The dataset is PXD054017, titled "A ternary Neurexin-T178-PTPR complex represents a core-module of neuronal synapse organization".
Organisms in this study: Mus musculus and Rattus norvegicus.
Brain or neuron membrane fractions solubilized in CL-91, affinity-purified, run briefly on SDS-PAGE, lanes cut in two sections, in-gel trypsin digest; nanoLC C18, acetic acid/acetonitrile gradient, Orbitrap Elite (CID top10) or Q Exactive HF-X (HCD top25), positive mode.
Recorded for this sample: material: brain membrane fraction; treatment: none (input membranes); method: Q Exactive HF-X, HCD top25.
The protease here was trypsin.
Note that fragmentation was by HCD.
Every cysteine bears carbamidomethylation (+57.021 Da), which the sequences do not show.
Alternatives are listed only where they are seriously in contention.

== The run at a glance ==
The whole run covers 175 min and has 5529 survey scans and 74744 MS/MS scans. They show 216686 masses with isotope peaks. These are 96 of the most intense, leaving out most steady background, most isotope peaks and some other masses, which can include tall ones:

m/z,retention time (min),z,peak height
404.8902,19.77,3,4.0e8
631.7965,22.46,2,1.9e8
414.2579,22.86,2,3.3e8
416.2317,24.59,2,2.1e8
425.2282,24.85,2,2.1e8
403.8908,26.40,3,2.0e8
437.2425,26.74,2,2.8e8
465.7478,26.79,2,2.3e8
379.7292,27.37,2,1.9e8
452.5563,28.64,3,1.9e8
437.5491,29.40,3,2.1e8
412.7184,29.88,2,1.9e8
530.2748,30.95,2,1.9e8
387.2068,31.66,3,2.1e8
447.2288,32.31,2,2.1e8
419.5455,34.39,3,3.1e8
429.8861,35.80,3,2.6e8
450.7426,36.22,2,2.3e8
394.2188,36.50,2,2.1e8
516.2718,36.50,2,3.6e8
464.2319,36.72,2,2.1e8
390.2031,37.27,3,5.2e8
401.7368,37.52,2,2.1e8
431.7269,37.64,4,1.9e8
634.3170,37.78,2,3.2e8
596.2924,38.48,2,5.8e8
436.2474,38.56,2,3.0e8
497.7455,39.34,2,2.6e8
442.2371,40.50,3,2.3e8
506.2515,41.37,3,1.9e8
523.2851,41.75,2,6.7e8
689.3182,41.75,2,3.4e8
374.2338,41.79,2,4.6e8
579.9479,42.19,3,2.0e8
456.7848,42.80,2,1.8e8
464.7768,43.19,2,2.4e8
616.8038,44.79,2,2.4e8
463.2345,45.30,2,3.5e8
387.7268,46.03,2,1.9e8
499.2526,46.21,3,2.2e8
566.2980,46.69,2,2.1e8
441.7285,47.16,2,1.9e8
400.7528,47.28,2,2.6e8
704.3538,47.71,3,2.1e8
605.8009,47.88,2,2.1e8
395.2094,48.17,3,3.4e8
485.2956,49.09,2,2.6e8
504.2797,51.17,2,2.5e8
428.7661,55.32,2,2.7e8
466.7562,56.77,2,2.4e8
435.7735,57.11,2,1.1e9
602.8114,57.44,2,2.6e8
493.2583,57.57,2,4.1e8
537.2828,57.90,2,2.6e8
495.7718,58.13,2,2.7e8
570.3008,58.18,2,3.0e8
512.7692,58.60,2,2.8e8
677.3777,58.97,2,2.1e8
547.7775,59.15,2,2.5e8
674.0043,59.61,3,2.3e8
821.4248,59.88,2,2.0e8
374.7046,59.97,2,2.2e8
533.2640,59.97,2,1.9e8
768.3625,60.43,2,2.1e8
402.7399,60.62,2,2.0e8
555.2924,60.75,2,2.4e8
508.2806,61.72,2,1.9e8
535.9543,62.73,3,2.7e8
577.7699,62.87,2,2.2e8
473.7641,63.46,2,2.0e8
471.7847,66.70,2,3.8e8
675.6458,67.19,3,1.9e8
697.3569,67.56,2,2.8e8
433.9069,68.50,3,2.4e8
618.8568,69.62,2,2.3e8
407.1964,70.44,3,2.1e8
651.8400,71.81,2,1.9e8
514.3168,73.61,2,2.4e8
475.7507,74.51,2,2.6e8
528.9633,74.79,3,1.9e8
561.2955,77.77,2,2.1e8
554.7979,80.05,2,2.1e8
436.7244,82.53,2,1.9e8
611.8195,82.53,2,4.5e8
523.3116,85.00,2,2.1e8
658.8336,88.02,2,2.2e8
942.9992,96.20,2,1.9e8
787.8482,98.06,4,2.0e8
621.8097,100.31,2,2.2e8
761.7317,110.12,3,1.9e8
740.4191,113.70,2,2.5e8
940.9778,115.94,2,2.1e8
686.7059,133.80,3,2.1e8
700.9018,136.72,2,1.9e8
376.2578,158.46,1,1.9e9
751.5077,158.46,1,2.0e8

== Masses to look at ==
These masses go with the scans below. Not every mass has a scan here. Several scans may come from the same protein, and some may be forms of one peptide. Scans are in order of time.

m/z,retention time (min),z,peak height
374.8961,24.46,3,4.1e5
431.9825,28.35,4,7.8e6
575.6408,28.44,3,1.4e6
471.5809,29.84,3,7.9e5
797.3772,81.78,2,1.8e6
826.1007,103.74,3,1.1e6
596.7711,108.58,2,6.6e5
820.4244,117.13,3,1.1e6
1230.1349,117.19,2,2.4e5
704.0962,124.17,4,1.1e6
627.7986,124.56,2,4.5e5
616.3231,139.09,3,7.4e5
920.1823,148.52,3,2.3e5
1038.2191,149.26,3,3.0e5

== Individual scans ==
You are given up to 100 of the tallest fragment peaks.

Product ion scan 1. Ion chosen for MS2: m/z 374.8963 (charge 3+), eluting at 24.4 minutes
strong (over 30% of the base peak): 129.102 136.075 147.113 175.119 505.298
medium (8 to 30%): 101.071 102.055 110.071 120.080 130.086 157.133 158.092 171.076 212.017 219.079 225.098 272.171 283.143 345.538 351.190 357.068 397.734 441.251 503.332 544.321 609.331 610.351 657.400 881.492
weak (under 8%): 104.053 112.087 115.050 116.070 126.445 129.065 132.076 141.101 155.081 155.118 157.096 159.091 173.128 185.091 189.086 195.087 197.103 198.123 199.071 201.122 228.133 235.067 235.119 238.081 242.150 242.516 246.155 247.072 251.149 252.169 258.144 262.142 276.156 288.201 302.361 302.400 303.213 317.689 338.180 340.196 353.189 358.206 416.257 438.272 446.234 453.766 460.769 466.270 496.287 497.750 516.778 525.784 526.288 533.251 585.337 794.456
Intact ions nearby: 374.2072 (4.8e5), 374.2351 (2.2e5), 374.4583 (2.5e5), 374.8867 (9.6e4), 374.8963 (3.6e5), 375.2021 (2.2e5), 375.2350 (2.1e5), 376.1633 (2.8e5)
Ranking:
1. IKSHIQQLR, probability 99%
Source protein: UDP-glucose:glycoprotein glucosyltransferase 1 (Uggt1, Q6P5E4)
Fragment matches: Imm-Q 101.071; Imm-H 110.071; Imm-R-NH3 112.087; y1-NH3 158.092; y1 175.119; y2 288.201; internal-SHI 338.180; internal-KSH 353.189; y6(2+) 397.734; y3 416.257; y7(2+) 441.251; b4 466.270; y8-H2O(2+) 496.287; y8(2+) 505.298; y4 544.321; y5 657.400; y6 794.456; y7 881.492

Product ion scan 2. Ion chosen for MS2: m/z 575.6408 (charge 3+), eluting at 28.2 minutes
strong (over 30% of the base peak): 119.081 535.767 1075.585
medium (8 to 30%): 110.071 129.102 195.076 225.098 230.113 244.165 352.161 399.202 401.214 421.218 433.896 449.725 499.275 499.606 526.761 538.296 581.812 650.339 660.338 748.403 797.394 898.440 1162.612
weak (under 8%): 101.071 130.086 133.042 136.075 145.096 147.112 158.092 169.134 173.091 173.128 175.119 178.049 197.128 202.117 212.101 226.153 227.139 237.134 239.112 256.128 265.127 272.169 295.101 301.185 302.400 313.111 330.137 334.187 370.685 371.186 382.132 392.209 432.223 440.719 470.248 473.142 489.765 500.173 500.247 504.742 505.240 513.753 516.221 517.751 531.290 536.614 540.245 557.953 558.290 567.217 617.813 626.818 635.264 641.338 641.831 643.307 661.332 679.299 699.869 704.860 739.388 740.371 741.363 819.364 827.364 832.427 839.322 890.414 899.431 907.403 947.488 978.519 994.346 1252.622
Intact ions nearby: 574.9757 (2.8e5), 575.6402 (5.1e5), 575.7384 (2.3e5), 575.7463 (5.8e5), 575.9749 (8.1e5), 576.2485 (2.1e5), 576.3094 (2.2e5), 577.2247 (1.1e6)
Ranking:
1. TQPVHSPPPREPSAPK, probability 99%
Source protein: Neural cell adhesion molecule 1 (Ncam1, A0A0G2K0M8, Rattus norvegicus)
Fragment matches: Imm-Q 101.071; Imm-H 110.071; y1-H2O 129.102; y1-NH3 130.086; y1 147.112; a2 202.117; b2-H2O 212.101; y2-H2O 226.153; y2-NH3 227.139; b2 230.113; y2 244.165; internal-PSA 256.128; internal-PVH 334.187; internal-PVHS 421.218; y9(2+) 489.765; y5 499.275; y10(2+) 538.296; y11(2+) 581.812; y12-H2O(2+) 641.338; y12-NH3(2+) 641.831; y13(2+) 699.869; y14-H2O(2+) 739.388; b14(2+) 741.363; y14(2+) 748.403; y9 978.519; y10 1075.585; y11 1162.612

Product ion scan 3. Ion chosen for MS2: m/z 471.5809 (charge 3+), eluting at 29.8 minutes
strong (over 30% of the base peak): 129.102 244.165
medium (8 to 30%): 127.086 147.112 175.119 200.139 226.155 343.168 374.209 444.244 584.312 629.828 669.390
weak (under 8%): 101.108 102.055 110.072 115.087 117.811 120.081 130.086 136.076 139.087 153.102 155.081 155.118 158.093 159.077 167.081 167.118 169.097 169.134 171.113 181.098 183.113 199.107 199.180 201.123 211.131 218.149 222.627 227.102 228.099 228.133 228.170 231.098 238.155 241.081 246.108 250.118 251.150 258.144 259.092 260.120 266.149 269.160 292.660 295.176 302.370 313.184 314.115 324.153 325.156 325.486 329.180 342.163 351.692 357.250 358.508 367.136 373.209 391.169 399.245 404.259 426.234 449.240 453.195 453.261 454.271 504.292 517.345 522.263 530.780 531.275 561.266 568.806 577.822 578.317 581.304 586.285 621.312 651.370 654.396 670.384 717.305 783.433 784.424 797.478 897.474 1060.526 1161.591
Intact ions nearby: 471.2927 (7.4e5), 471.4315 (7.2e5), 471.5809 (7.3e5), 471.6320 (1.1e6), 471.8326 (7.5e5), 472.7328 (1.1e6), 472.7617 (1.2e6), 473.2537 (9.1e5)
Ranking:
1. GPPTYNEHITKR, probability 99%
Source protein: Citron Rho-interacting kinase (Cit, P49025)
Fragment matches: Imm-K 101.108; Imm-E 102.055; Imm-H 110.072; a2 127.086; Imm-Y 136.076; b2 155.081; y1-NH3 158.093; y1 175.119; y3 404.259; y7(2+) 449.240; y4 517.345; y8-NH3(2+) 522.263; y8(2+) 530.780; y8(2+) iso1 531.275; y9(2+) 581.304; y10-NH3(2+) 621.312; y10(2+) 629.828; y5 654.396; y6 783.433; y6 iso1 784.424; y7 897.474; y8 1060.526; y9 1161.591

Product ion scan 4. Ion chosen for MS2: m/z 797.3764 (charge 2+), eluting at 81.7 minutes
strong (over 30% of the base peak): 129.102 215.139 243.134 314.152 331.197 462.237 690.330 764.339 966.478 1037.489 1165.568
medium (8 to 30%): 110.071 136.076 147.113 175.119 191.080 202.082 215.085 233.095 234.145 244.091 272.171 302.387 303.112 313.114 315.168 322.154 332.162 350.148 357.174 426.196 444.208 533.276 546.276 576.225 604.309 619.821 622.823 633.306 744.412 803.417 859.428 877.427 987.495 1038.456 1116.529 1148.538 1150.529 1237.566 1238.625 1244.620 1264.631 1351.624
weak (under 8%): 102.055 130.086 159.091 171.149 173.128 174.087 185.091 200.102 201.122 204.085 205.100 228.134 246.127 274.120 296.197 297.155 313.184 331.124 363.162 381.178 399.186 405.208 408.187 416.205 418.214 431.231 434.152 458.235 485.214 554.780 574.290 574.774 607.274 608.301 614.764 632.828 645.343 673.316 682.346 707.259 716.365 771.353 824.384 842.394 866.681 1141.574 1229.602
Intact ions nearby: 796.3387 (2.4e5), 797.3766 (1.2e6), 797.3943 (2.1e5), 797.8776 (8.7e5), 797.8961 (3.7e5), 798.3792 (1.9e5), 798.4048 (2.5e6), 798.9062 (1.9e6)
Ranking:
1. IENSLCICAAMPSK, probability 99%
Source protein: Citron Rho-interacting kinase (Cit, P49025)
Fragment matches: Imm-E 102.055; y1-H2O 129.102; y1-NH3 130.086; y1 147.113; a2 215.139; y2 234.145; b2 243.134; internal-AAM 274.120; internal-NSL-H2O 297.155; internal-CAA 303.112; internal-ENS-H2O 313.114; y3-H2O 313.184; internal-NSL 315.168; internal-ENS 331.124; y3 331.197; b3 357.174; b4-H2O 426.196; internal-CIC 434.152; b4 444.208; y4 462.237; y5 533.276; y6 604.309; y7 764.339; y8-H2O 859.428; y8 877.427; y10 1150.529; y11 1237.566; y12 1351.624

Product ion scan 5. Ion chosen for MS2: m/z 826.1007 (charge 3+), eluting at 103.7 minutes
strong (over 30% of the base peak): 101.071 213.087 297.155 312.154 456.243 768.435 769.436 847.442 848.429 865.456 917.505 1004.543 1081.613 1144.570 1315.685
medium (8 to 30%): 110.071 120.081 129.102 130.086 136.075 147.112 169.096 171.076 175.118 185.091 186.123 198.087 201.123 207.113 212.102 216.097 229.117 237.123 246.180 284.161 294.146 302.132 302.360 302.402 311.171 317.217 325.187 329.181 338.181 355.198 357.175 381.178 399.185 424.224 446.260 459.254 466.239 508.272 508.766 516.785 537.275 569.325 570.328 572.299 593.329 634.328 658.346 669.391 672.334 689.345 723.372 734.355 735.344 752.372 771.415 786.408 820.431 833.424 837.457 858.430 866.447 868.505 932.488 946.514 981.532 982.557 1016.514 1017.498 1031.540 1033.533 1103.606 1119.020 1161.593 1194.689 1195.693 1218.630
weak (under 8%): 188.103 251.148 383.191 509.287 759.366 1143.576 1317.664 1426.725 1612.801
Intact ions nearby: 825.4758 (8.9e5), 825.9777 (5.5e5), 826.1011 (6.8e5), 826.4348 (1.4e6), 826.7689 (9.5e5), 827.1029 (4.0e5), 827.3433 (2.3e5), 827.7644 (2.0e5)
Ranking:
1. QSLAQSHLPAQPDVSPNIFEAVK, probability 99%
Source protein: Citron Rho-interacting kinase (Cit, P49025)
Fragment matches: a1 101.071; Imm-H 110.071; Imm-F 120.081; y1-H2O 129.102; y1-NH3 130.086; y1 147.112; internal-PA 169.096; internal-SP 185.091; a2 188.103; b2-H2O 198.087; internal-SL 201.123; internal-PN 212.102; internal-PD 213.087; b2 216.097; y2 246.180; internal-HL 251.148; internal-VSP 284.161; internal-PAQ 297.155; internal-DVS 302.132; b3-H2O 311.171; b3-NH3 312.154; y3 317.217; internal-PNI 325.187; b3 329.181; internal-SHL 338.181; b4-NH3 383.191; internal-PDVS 399.185; b8-H2O(2+) 424.224; y4 446.260; y8(2+) 459.254; internal-QSHL 466.239; b10-H2O(2+) 508.272; b10-H2O(2+) iso1 508.766; b11-H2O(2+) 572.299; y5 593.329; y12(2+) 658.346; internal-PNIFEA 672.334; b7-H2O 734.355; b7-NH3 735.344; b7 752.372; a8 837.457; b8-H2O 847.442; b8-NH3 848.429; b8 865.456; b8 iso1 866.447; y8 917.505; y9 1004.543; b10-NH3 1016.514; b10 1033.533; y10 1103.606; b11-H2O 1143.576; b11-NH3 1144.570; b11 1161.593; y11 1218.630; y12 1315.685; y13-NH3 1426.725

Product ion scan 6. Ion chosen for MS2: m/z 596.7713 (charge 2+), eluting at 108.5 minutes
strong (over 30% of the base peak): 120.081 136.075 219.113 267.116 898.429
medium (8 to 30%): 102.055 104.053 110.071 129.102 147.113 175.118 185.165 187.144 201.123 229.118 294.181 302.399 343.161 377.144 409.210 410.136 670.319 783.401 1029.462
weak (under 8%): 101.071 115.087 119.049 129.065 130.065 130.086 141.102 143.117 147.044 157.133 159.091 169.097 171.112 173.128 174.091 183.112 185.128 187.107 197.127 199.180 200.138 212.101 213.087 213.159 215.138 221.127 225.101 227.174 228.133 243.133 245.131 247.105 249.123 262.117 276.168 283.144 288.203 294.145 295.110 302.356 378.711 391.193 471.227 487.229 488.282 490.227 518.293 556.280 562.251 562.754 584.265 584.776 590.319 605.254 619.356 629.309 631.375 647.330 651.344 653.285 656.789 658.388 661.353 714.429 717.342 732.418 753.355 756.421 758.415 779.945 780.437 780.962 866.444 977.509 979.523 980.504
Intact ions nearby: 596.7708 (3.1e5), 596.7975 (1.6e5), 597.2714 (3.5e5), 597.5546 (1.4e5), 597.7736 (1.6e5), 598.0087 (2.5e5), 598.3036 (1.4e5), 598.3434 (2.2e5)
Ranking:
1. YMDINFDFK, probability 98%
Source protein: Unconventional myosin-Id (Myo1d, Q5SYD0) (or a close relative)
Fragment matches: Imm-M 104.053; Imm-F 120.081; y1-H2O 129.102; y1-NH3 130.086; Imm-Y 136.075; y1 147.113; internal-IN-CO 200.138; internal-DI-CO 201.123; internal-IN 228.133; internal-DI 229.118; internal-NF 262.117; a2 267.116; y2-H2O 276.168; y2 294.181; b2 295.110; internal-DIN 343.161; internal-NFD 377.144; y3-H2O 391.193; y3 409.210; b3 410.136; internal-DINF 490.227; y4 556.280; y5-NH3 653.285; y5 670.319; y6 783.401; y7 898.429; y8 1029.462

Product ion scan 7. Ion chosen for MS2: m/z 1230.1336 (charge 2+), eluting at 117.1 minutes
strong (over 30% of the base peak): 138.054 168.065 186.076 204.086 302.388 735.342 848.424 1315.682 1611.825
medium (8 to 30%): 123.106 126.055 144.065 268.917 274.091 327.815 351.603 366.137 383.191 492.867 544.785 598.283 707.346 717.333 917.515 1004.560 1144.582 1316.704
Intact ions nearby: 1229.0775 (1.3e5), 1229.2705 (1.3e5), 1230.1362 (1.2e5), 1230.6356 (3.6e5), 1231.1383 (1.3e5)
Compared with scan 5, this peptide measures about 17.03 Da lighter. Shared peaks include scan 5's y8, y9 and y12. Shifted by that mass: that scan's b7 to 735.342, b8 to 848.424, b11 to 1144.582.
Ranking:
1. [Gln->pyro-Glu]-QSLAQSHLPAQPDVSPNIFEAVK, probability 90%
Source protein: Citron Rho-interacting kinase (Cit, P49025)
Fragment matches: b4 383.191; b6 598.283; a7 707.346; b7-H2O 717.333; b7 735.342; b8 848.424; y8 917.515; y9 1004.560; b11 1144.582; y12 1315.682; y12 iso1 1316.704; y15 1611.825

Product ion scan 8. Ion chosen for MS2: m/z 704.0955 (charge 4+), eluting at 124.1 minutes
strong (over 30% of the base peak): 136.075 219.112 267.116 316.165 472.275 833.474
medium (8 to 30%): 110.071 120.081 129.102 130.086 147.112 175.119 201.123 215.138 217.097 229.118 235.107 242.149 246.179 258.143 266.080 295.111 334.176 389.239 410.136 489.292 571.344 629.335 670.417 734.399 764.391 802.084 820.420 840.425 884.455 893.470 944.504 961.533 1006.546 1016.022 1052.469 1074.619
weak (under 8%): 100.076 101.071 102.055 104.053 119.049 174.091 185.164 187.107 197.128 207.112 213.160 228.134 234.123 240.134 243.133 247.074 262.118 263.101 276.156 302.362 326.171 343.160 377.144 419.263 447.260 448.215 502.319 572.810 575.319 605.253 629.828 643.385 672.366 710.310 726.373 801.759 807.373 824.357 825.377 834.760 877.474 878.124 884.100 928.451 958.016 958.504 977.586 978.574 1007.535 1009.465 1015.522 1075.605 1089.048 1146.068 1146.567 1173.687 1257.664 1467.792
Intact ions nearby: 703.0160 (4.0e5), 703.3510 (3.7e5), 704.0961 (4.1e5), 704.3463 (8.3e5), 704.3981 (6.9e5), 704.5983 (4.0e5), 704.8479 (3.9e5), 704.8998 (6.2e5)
Relative to scan 6, this peptide measures about 1620.82 Da heavier. The peaks in common include that scan's b2, b3 and y1.
Ranking:
1. YMDINFDFKGDPIGGHINNYLLEK, probability 99%
Source protein: Unconventional myosin-Id (Myo1d, Q5SYD0)
Fragment matches: Imm-E 102.055; Imm-M 104.053; Imm-H 110.071; Imm-F 120.081; y1-H2O 129.102; y1-NH3 130.086; Imm-Y 136.075; y1 147.112; internal-IGG 228.134; y2-H2O 258.143; a2 267.116; y2 276.156; b2 295.111; internal-DPI 326.171; internal-DIN 343.160; internal-NFD 377.144; y3 389.239; b3 410.136; internal-DFKG 448.215; y4 502.319; y11(2+) 629.335; y11(2+) iso1 629.828; y19(3+) 726.373; y13(2+) 734.399; y20(3+) 764.391; y21(3+) 802.084; b14(2+) 807.373; y15(2+) 820.420; y22(3+) 840.425; y23(3+) 884.100; y16(2+) 884.455; y7 893.470; y17(2+) 958.016; y17(2+) iso1 958.504; y8 1006.546; y8 iso1 1007.535; b18-NH3(2+) 1009.465; y18(2+) 1015.522; y18(2+) iso1 1016.022; y19(2+) 1089.048; y20(2+) 1146.068; y20(2+) iso1 1146.567; y11 1257.664; y13 1467.792
Probable second peptide in the scan: FSVLQYVVPEVK, charge 2, m/z 704.40; its peaks: b2 235.107; y2 246.179; b3 334.176; b4 447.260; y4 472.275; y5 571.344; b5 575.319; y6 670.417; y7 833.474; y8 961.533; y9 1074.619; y10 1173.687

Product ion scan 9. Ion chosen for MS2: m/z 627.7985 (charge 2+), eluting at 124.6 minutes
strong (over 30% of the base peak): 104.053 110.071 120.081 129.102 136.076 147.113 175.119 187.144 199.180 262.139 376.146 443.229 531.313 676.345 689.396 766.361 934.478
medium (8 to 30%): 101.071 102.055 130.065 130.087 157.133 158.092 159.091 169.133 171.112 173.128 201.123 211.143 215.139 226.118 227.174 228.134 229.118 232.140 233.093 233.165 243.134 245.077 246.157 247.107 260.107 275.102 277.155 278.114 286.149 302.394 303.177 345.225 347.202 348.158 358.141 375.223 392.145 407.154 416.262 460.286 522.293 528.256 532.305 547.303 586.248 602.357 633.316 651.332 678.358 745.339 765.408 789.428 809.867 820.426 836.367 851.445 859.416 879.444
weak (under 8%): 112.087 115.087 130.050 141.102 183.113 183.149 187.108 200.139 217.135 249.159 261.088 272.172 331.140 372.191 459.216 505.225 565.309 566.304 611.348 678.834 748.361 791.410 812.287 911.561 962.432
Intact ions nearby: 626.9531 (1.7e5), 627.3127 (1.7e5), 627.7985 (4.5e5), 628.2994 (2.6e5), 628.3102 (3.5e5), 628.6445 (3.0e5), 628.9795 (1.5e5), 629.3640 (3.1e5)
Ranking:
1. [Gln->pyro-Glu]-QYTLDEFLDK, probability 99%
Source protein: Citron Rho-interacting kinase (Cit, P49025)
Fragment matches: Imm-Q 101.071; Imm-E 102.055; Imm-F 120.081; y1-H2O 129.102; y1-NH3 130.087; Imm-Y 136.076; y1 147.113; a2 247.107; y2 262.139; b2 275.102; a3 348.158; b3-H2O 358.141; y3 375.223; b3 376.146; internal-DEF 392.145; internal-LDEF 505.225; y4 522.293; b5-H2O 586.248; y5 651.332; y6 766.361; y7 879.444
Probable second peptide in the scan: YNEVMQALNMSAALTAR, charge 3, m/z 628.31; its peaks: y1 175.119; y2 246.157; b2 278.114; y3 347.202; b3 407.154; y4 460.286; y6 602.357; y7 689.396; y8 820.426; b7 836.367; y9 934.478

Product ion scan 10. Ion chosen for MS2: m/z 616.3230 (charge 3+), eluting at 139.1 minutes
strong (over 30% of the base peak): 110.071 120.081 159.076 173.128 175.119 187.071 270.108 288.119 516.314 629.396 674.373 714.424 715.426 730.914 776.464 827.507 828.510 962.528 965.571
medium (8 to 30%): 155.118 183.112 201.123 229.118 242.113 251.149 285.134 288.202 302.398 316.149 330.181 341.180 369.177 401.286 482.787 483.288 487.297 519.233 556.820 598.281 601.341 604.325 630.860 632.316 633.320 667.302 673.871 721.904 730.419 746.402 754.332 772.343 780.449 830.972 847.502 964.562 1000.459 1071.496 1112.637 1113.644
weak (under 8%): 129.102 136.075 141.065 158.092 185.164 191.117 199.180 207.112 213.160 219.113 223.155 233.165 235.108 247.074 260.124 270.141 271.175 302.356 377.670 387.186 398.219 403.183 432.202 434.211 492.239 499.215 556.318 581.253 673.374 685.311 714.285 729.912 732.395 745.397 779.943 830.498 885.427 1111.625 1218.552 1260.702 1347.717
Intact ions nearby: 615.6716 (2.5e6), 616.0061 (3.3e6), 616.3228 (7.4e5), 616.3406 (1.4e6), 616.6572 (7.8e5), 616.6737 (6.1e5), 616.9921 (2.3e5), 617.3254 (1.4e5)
Ranking: not identified
A peptide near this m/z would explain some peaks: DATVLSFFHILNGAALR, charge 3, m/z 615.67; its peaks: y1 175.119; b2 187.071; b3 288.119; y2 288.202; b4 387.186; y5 487.297; y6 601.341; y7 714.424; y8 827.507; y9 964.562; y10 1111.625

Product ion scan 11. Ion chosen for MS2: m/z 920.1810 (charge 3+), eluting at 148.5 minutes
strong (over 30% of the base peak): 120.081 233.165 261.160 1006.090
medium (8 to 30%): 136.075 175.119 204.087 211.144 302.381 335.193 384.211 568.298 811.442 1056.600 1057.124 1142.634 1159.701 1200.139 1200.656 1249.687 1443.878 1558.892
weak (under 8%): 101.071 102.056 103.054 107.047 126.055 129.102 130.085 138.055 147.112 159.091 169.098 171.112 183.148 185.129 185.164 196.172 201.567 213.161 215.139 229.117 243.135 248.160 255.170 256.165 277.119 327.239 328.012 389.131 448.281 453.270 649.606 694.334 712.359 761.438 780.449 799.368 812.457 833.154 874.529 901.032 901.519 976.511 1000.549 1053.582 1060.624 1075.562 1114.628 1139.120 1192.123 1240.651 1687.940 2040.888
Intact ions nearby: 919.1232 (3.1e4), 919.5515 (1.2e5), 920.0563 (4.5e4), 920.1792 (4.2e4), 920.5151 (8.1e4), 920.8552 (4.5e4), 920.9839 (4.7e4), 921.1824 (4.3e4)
Ranking:
1. FIVDGDTPLIEN[Deamidated]GKVVSVIAELLSTK, probability 90%
Source protein: Unconventional myosin-Id (Myo1d, Q5SYD0)
Fragment matches: Imm-E 102.056; Imm-F 120.081; y1-H2O 129.102; y1-NH3 130.085; y1 147.112; y3-H2O(2+) 159.091; internal-PL-CO 183.148; internal-IA 185.129; internal-IV-CO 185.164; internal-PL 211.144; internal-IV 213.161; internal-IE-CO 215.139; a2 233.165; internal-IE 243.135; y2 248.160; b2 261.160; internal-KVV 327.239; y3 335.193; internal-DGDT 389.131; y4 448.281; internal-PLIE 453.270; internal-PLIEN[Deamidated] 568.298; y7 761.438; y8 874.529; y17(2+) 901.032; y17(2+) iso1 901.519; y19(2+) 1006.090; b10-H2O 1053.582; y20(2+) 1056.600; y10 1060.624; y22(2+) 1142.634; y11 1159.701; y23(2+) 1200.139; y23(2+) iso1 1200.656; y24-H2O(2+) 1240.651; y24(2+) 1249.687; y14 1443.878; y15 1558.892; y16 1687.940

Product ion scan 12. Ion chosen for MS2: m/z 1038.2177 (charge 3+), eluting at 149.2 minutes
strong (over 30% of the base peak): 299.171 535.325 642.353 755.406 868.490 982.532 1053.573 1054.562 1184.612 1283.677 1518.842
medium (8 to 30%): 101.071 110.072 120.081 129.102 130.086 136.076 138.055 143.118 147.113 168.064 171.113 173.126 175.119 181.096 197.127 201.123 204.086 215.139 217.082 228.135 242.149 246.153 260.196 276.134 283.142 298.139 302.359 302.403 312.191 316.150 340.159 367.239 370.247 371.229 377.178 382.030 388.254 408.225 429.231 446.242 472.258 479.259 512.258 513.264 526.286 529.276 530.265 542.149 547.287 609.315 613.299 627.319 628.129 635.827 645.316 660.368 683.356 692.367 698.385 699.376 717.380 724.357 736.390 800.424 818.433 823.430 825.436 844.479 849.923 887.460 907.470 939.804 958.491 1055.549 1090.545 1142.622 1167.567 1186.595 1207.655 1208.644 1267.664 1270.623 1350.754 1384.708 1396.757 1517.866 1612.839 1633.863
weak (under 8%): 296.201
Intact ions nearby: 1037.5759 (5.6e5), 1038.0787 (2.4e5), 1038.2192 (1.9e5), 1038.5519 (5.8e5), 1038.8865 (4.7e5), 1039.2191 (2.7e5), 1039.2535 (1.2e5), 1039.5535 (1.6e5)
Ranking:
1. GLQFTLGTSANPTIVDTIVMANLGYFQLK, probability 99%
Source protein: UDP-glucose:glycoprotein glucosyltransferase 1 (Uggt1, Q6P5E4)
Fragment matches: Imm-Q 101.071; Imm-F 120.081; y1-H2O 129.102; y1-NH3 130.086; Imm-Y 136.076; a2 143.118; y1 147.113; b2 171.113; internal-TL-H2O 197.127; internal-TL 215.139; internal-DT 217.082; internal-NL 228.135; internal-LQ 242.149; y2 260.196; internal-QF 276.134; internal-ANP 283.142; internal-VDT-H2O 298.139; b3 299.171; internal-PTI 312.191; internal-VDT 316.150; y3-H2O 370.247; y3-NH3 371.229; internal-QFT 377.178; y3 388.254; internal-TIVD 429.231; b4 446.242; internal-PTIVD 526.286; b5-H2O 529.276; b5-NH3 530.265; y4 535.325; b5 547.287; b6 660.368; y5 698.385; b7-H2O 699.376; y6 755.406; b8-H2O 800.424; b8 818.433; y7 868.490; b9-H2O 887.460; b10-H2O 958.491; y8 982.532; y9 1053.573; y9 iso1 1054.562; y9 iso2 1055.549; b11 1090.545; y10 1184.612; y11 1283.677; b14-NH3 1384.708; y12 1396.757; y14 1612.839

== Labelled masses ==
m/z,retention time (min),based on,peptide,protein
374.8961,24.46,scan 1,IKSHIQQLR,Uggt1
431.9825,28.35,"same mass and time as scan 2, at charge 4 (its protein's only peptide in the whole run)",TQPVHSPPPREPSAPK,Ncam1 (rests on one peptide)
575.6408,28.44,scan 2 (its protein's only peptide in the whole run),TQPVHSPPPREPSAPK,Ncam1 (rests on one peptide)
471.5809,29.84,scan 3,GPPTYNEHITKR,Cit
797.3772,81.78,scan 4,IENSLCICAAMPSK,Cit
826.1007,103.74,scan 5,QSLAQSHLPAQPDVSPNIFEAVK,Cit
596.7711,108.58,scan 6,YMDINFDFK,Myo1d (or a close relative)
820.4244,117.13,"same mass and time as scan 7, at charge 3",[Gln->pyro-Glu]-QSLAQSHLPAQPDVSPNIFEAVK,Cit
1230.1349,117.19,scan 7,[Gln->pyro-Glu]-QSLAQSHLPAQPDVSPNIFEAVK,Cit
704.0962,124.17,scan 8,YMDINFDFKGDPIGGHINNYLLEK,Myo1d
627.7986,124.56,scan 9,[Gln->pyro-Glu]-QYTLDEFLDK,Cit
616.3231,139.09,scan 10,unknown,-
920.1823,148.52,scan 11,FIVDGDTPLIEN[Deamidated]GKVVSVIAELLSTK,Myo1d
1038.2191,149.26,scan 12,GLQFTLGTSANPTIVDTIVMANLGYFQLK,Uggt1

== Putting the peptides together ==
- Scans 1 and 12: 2 peptides of UDP-glucose:glycoprotein glucosyltransferase 1 (Uggt1, Q6P5E4). These scans cover residues 929-937 and 1129-1157 of its 1551 residues.
- Scans 3, 4, 5, 7 and 9: 4 peptides of Citron Rho-interacting kinase (Cit, P49025). These scans cover residues 1690-1712, 1722-1735, 1784-1793 and 1951-1962 of its 2055 residues.
- Scans 6, 8 and 11: 3 peptides of Unconventional myosin-Id (Myo1d, Q5SYD0). These scans cover residues 165-188 and 282-307 of its 1006 residues. 1 of the peptides could also come from a close relative.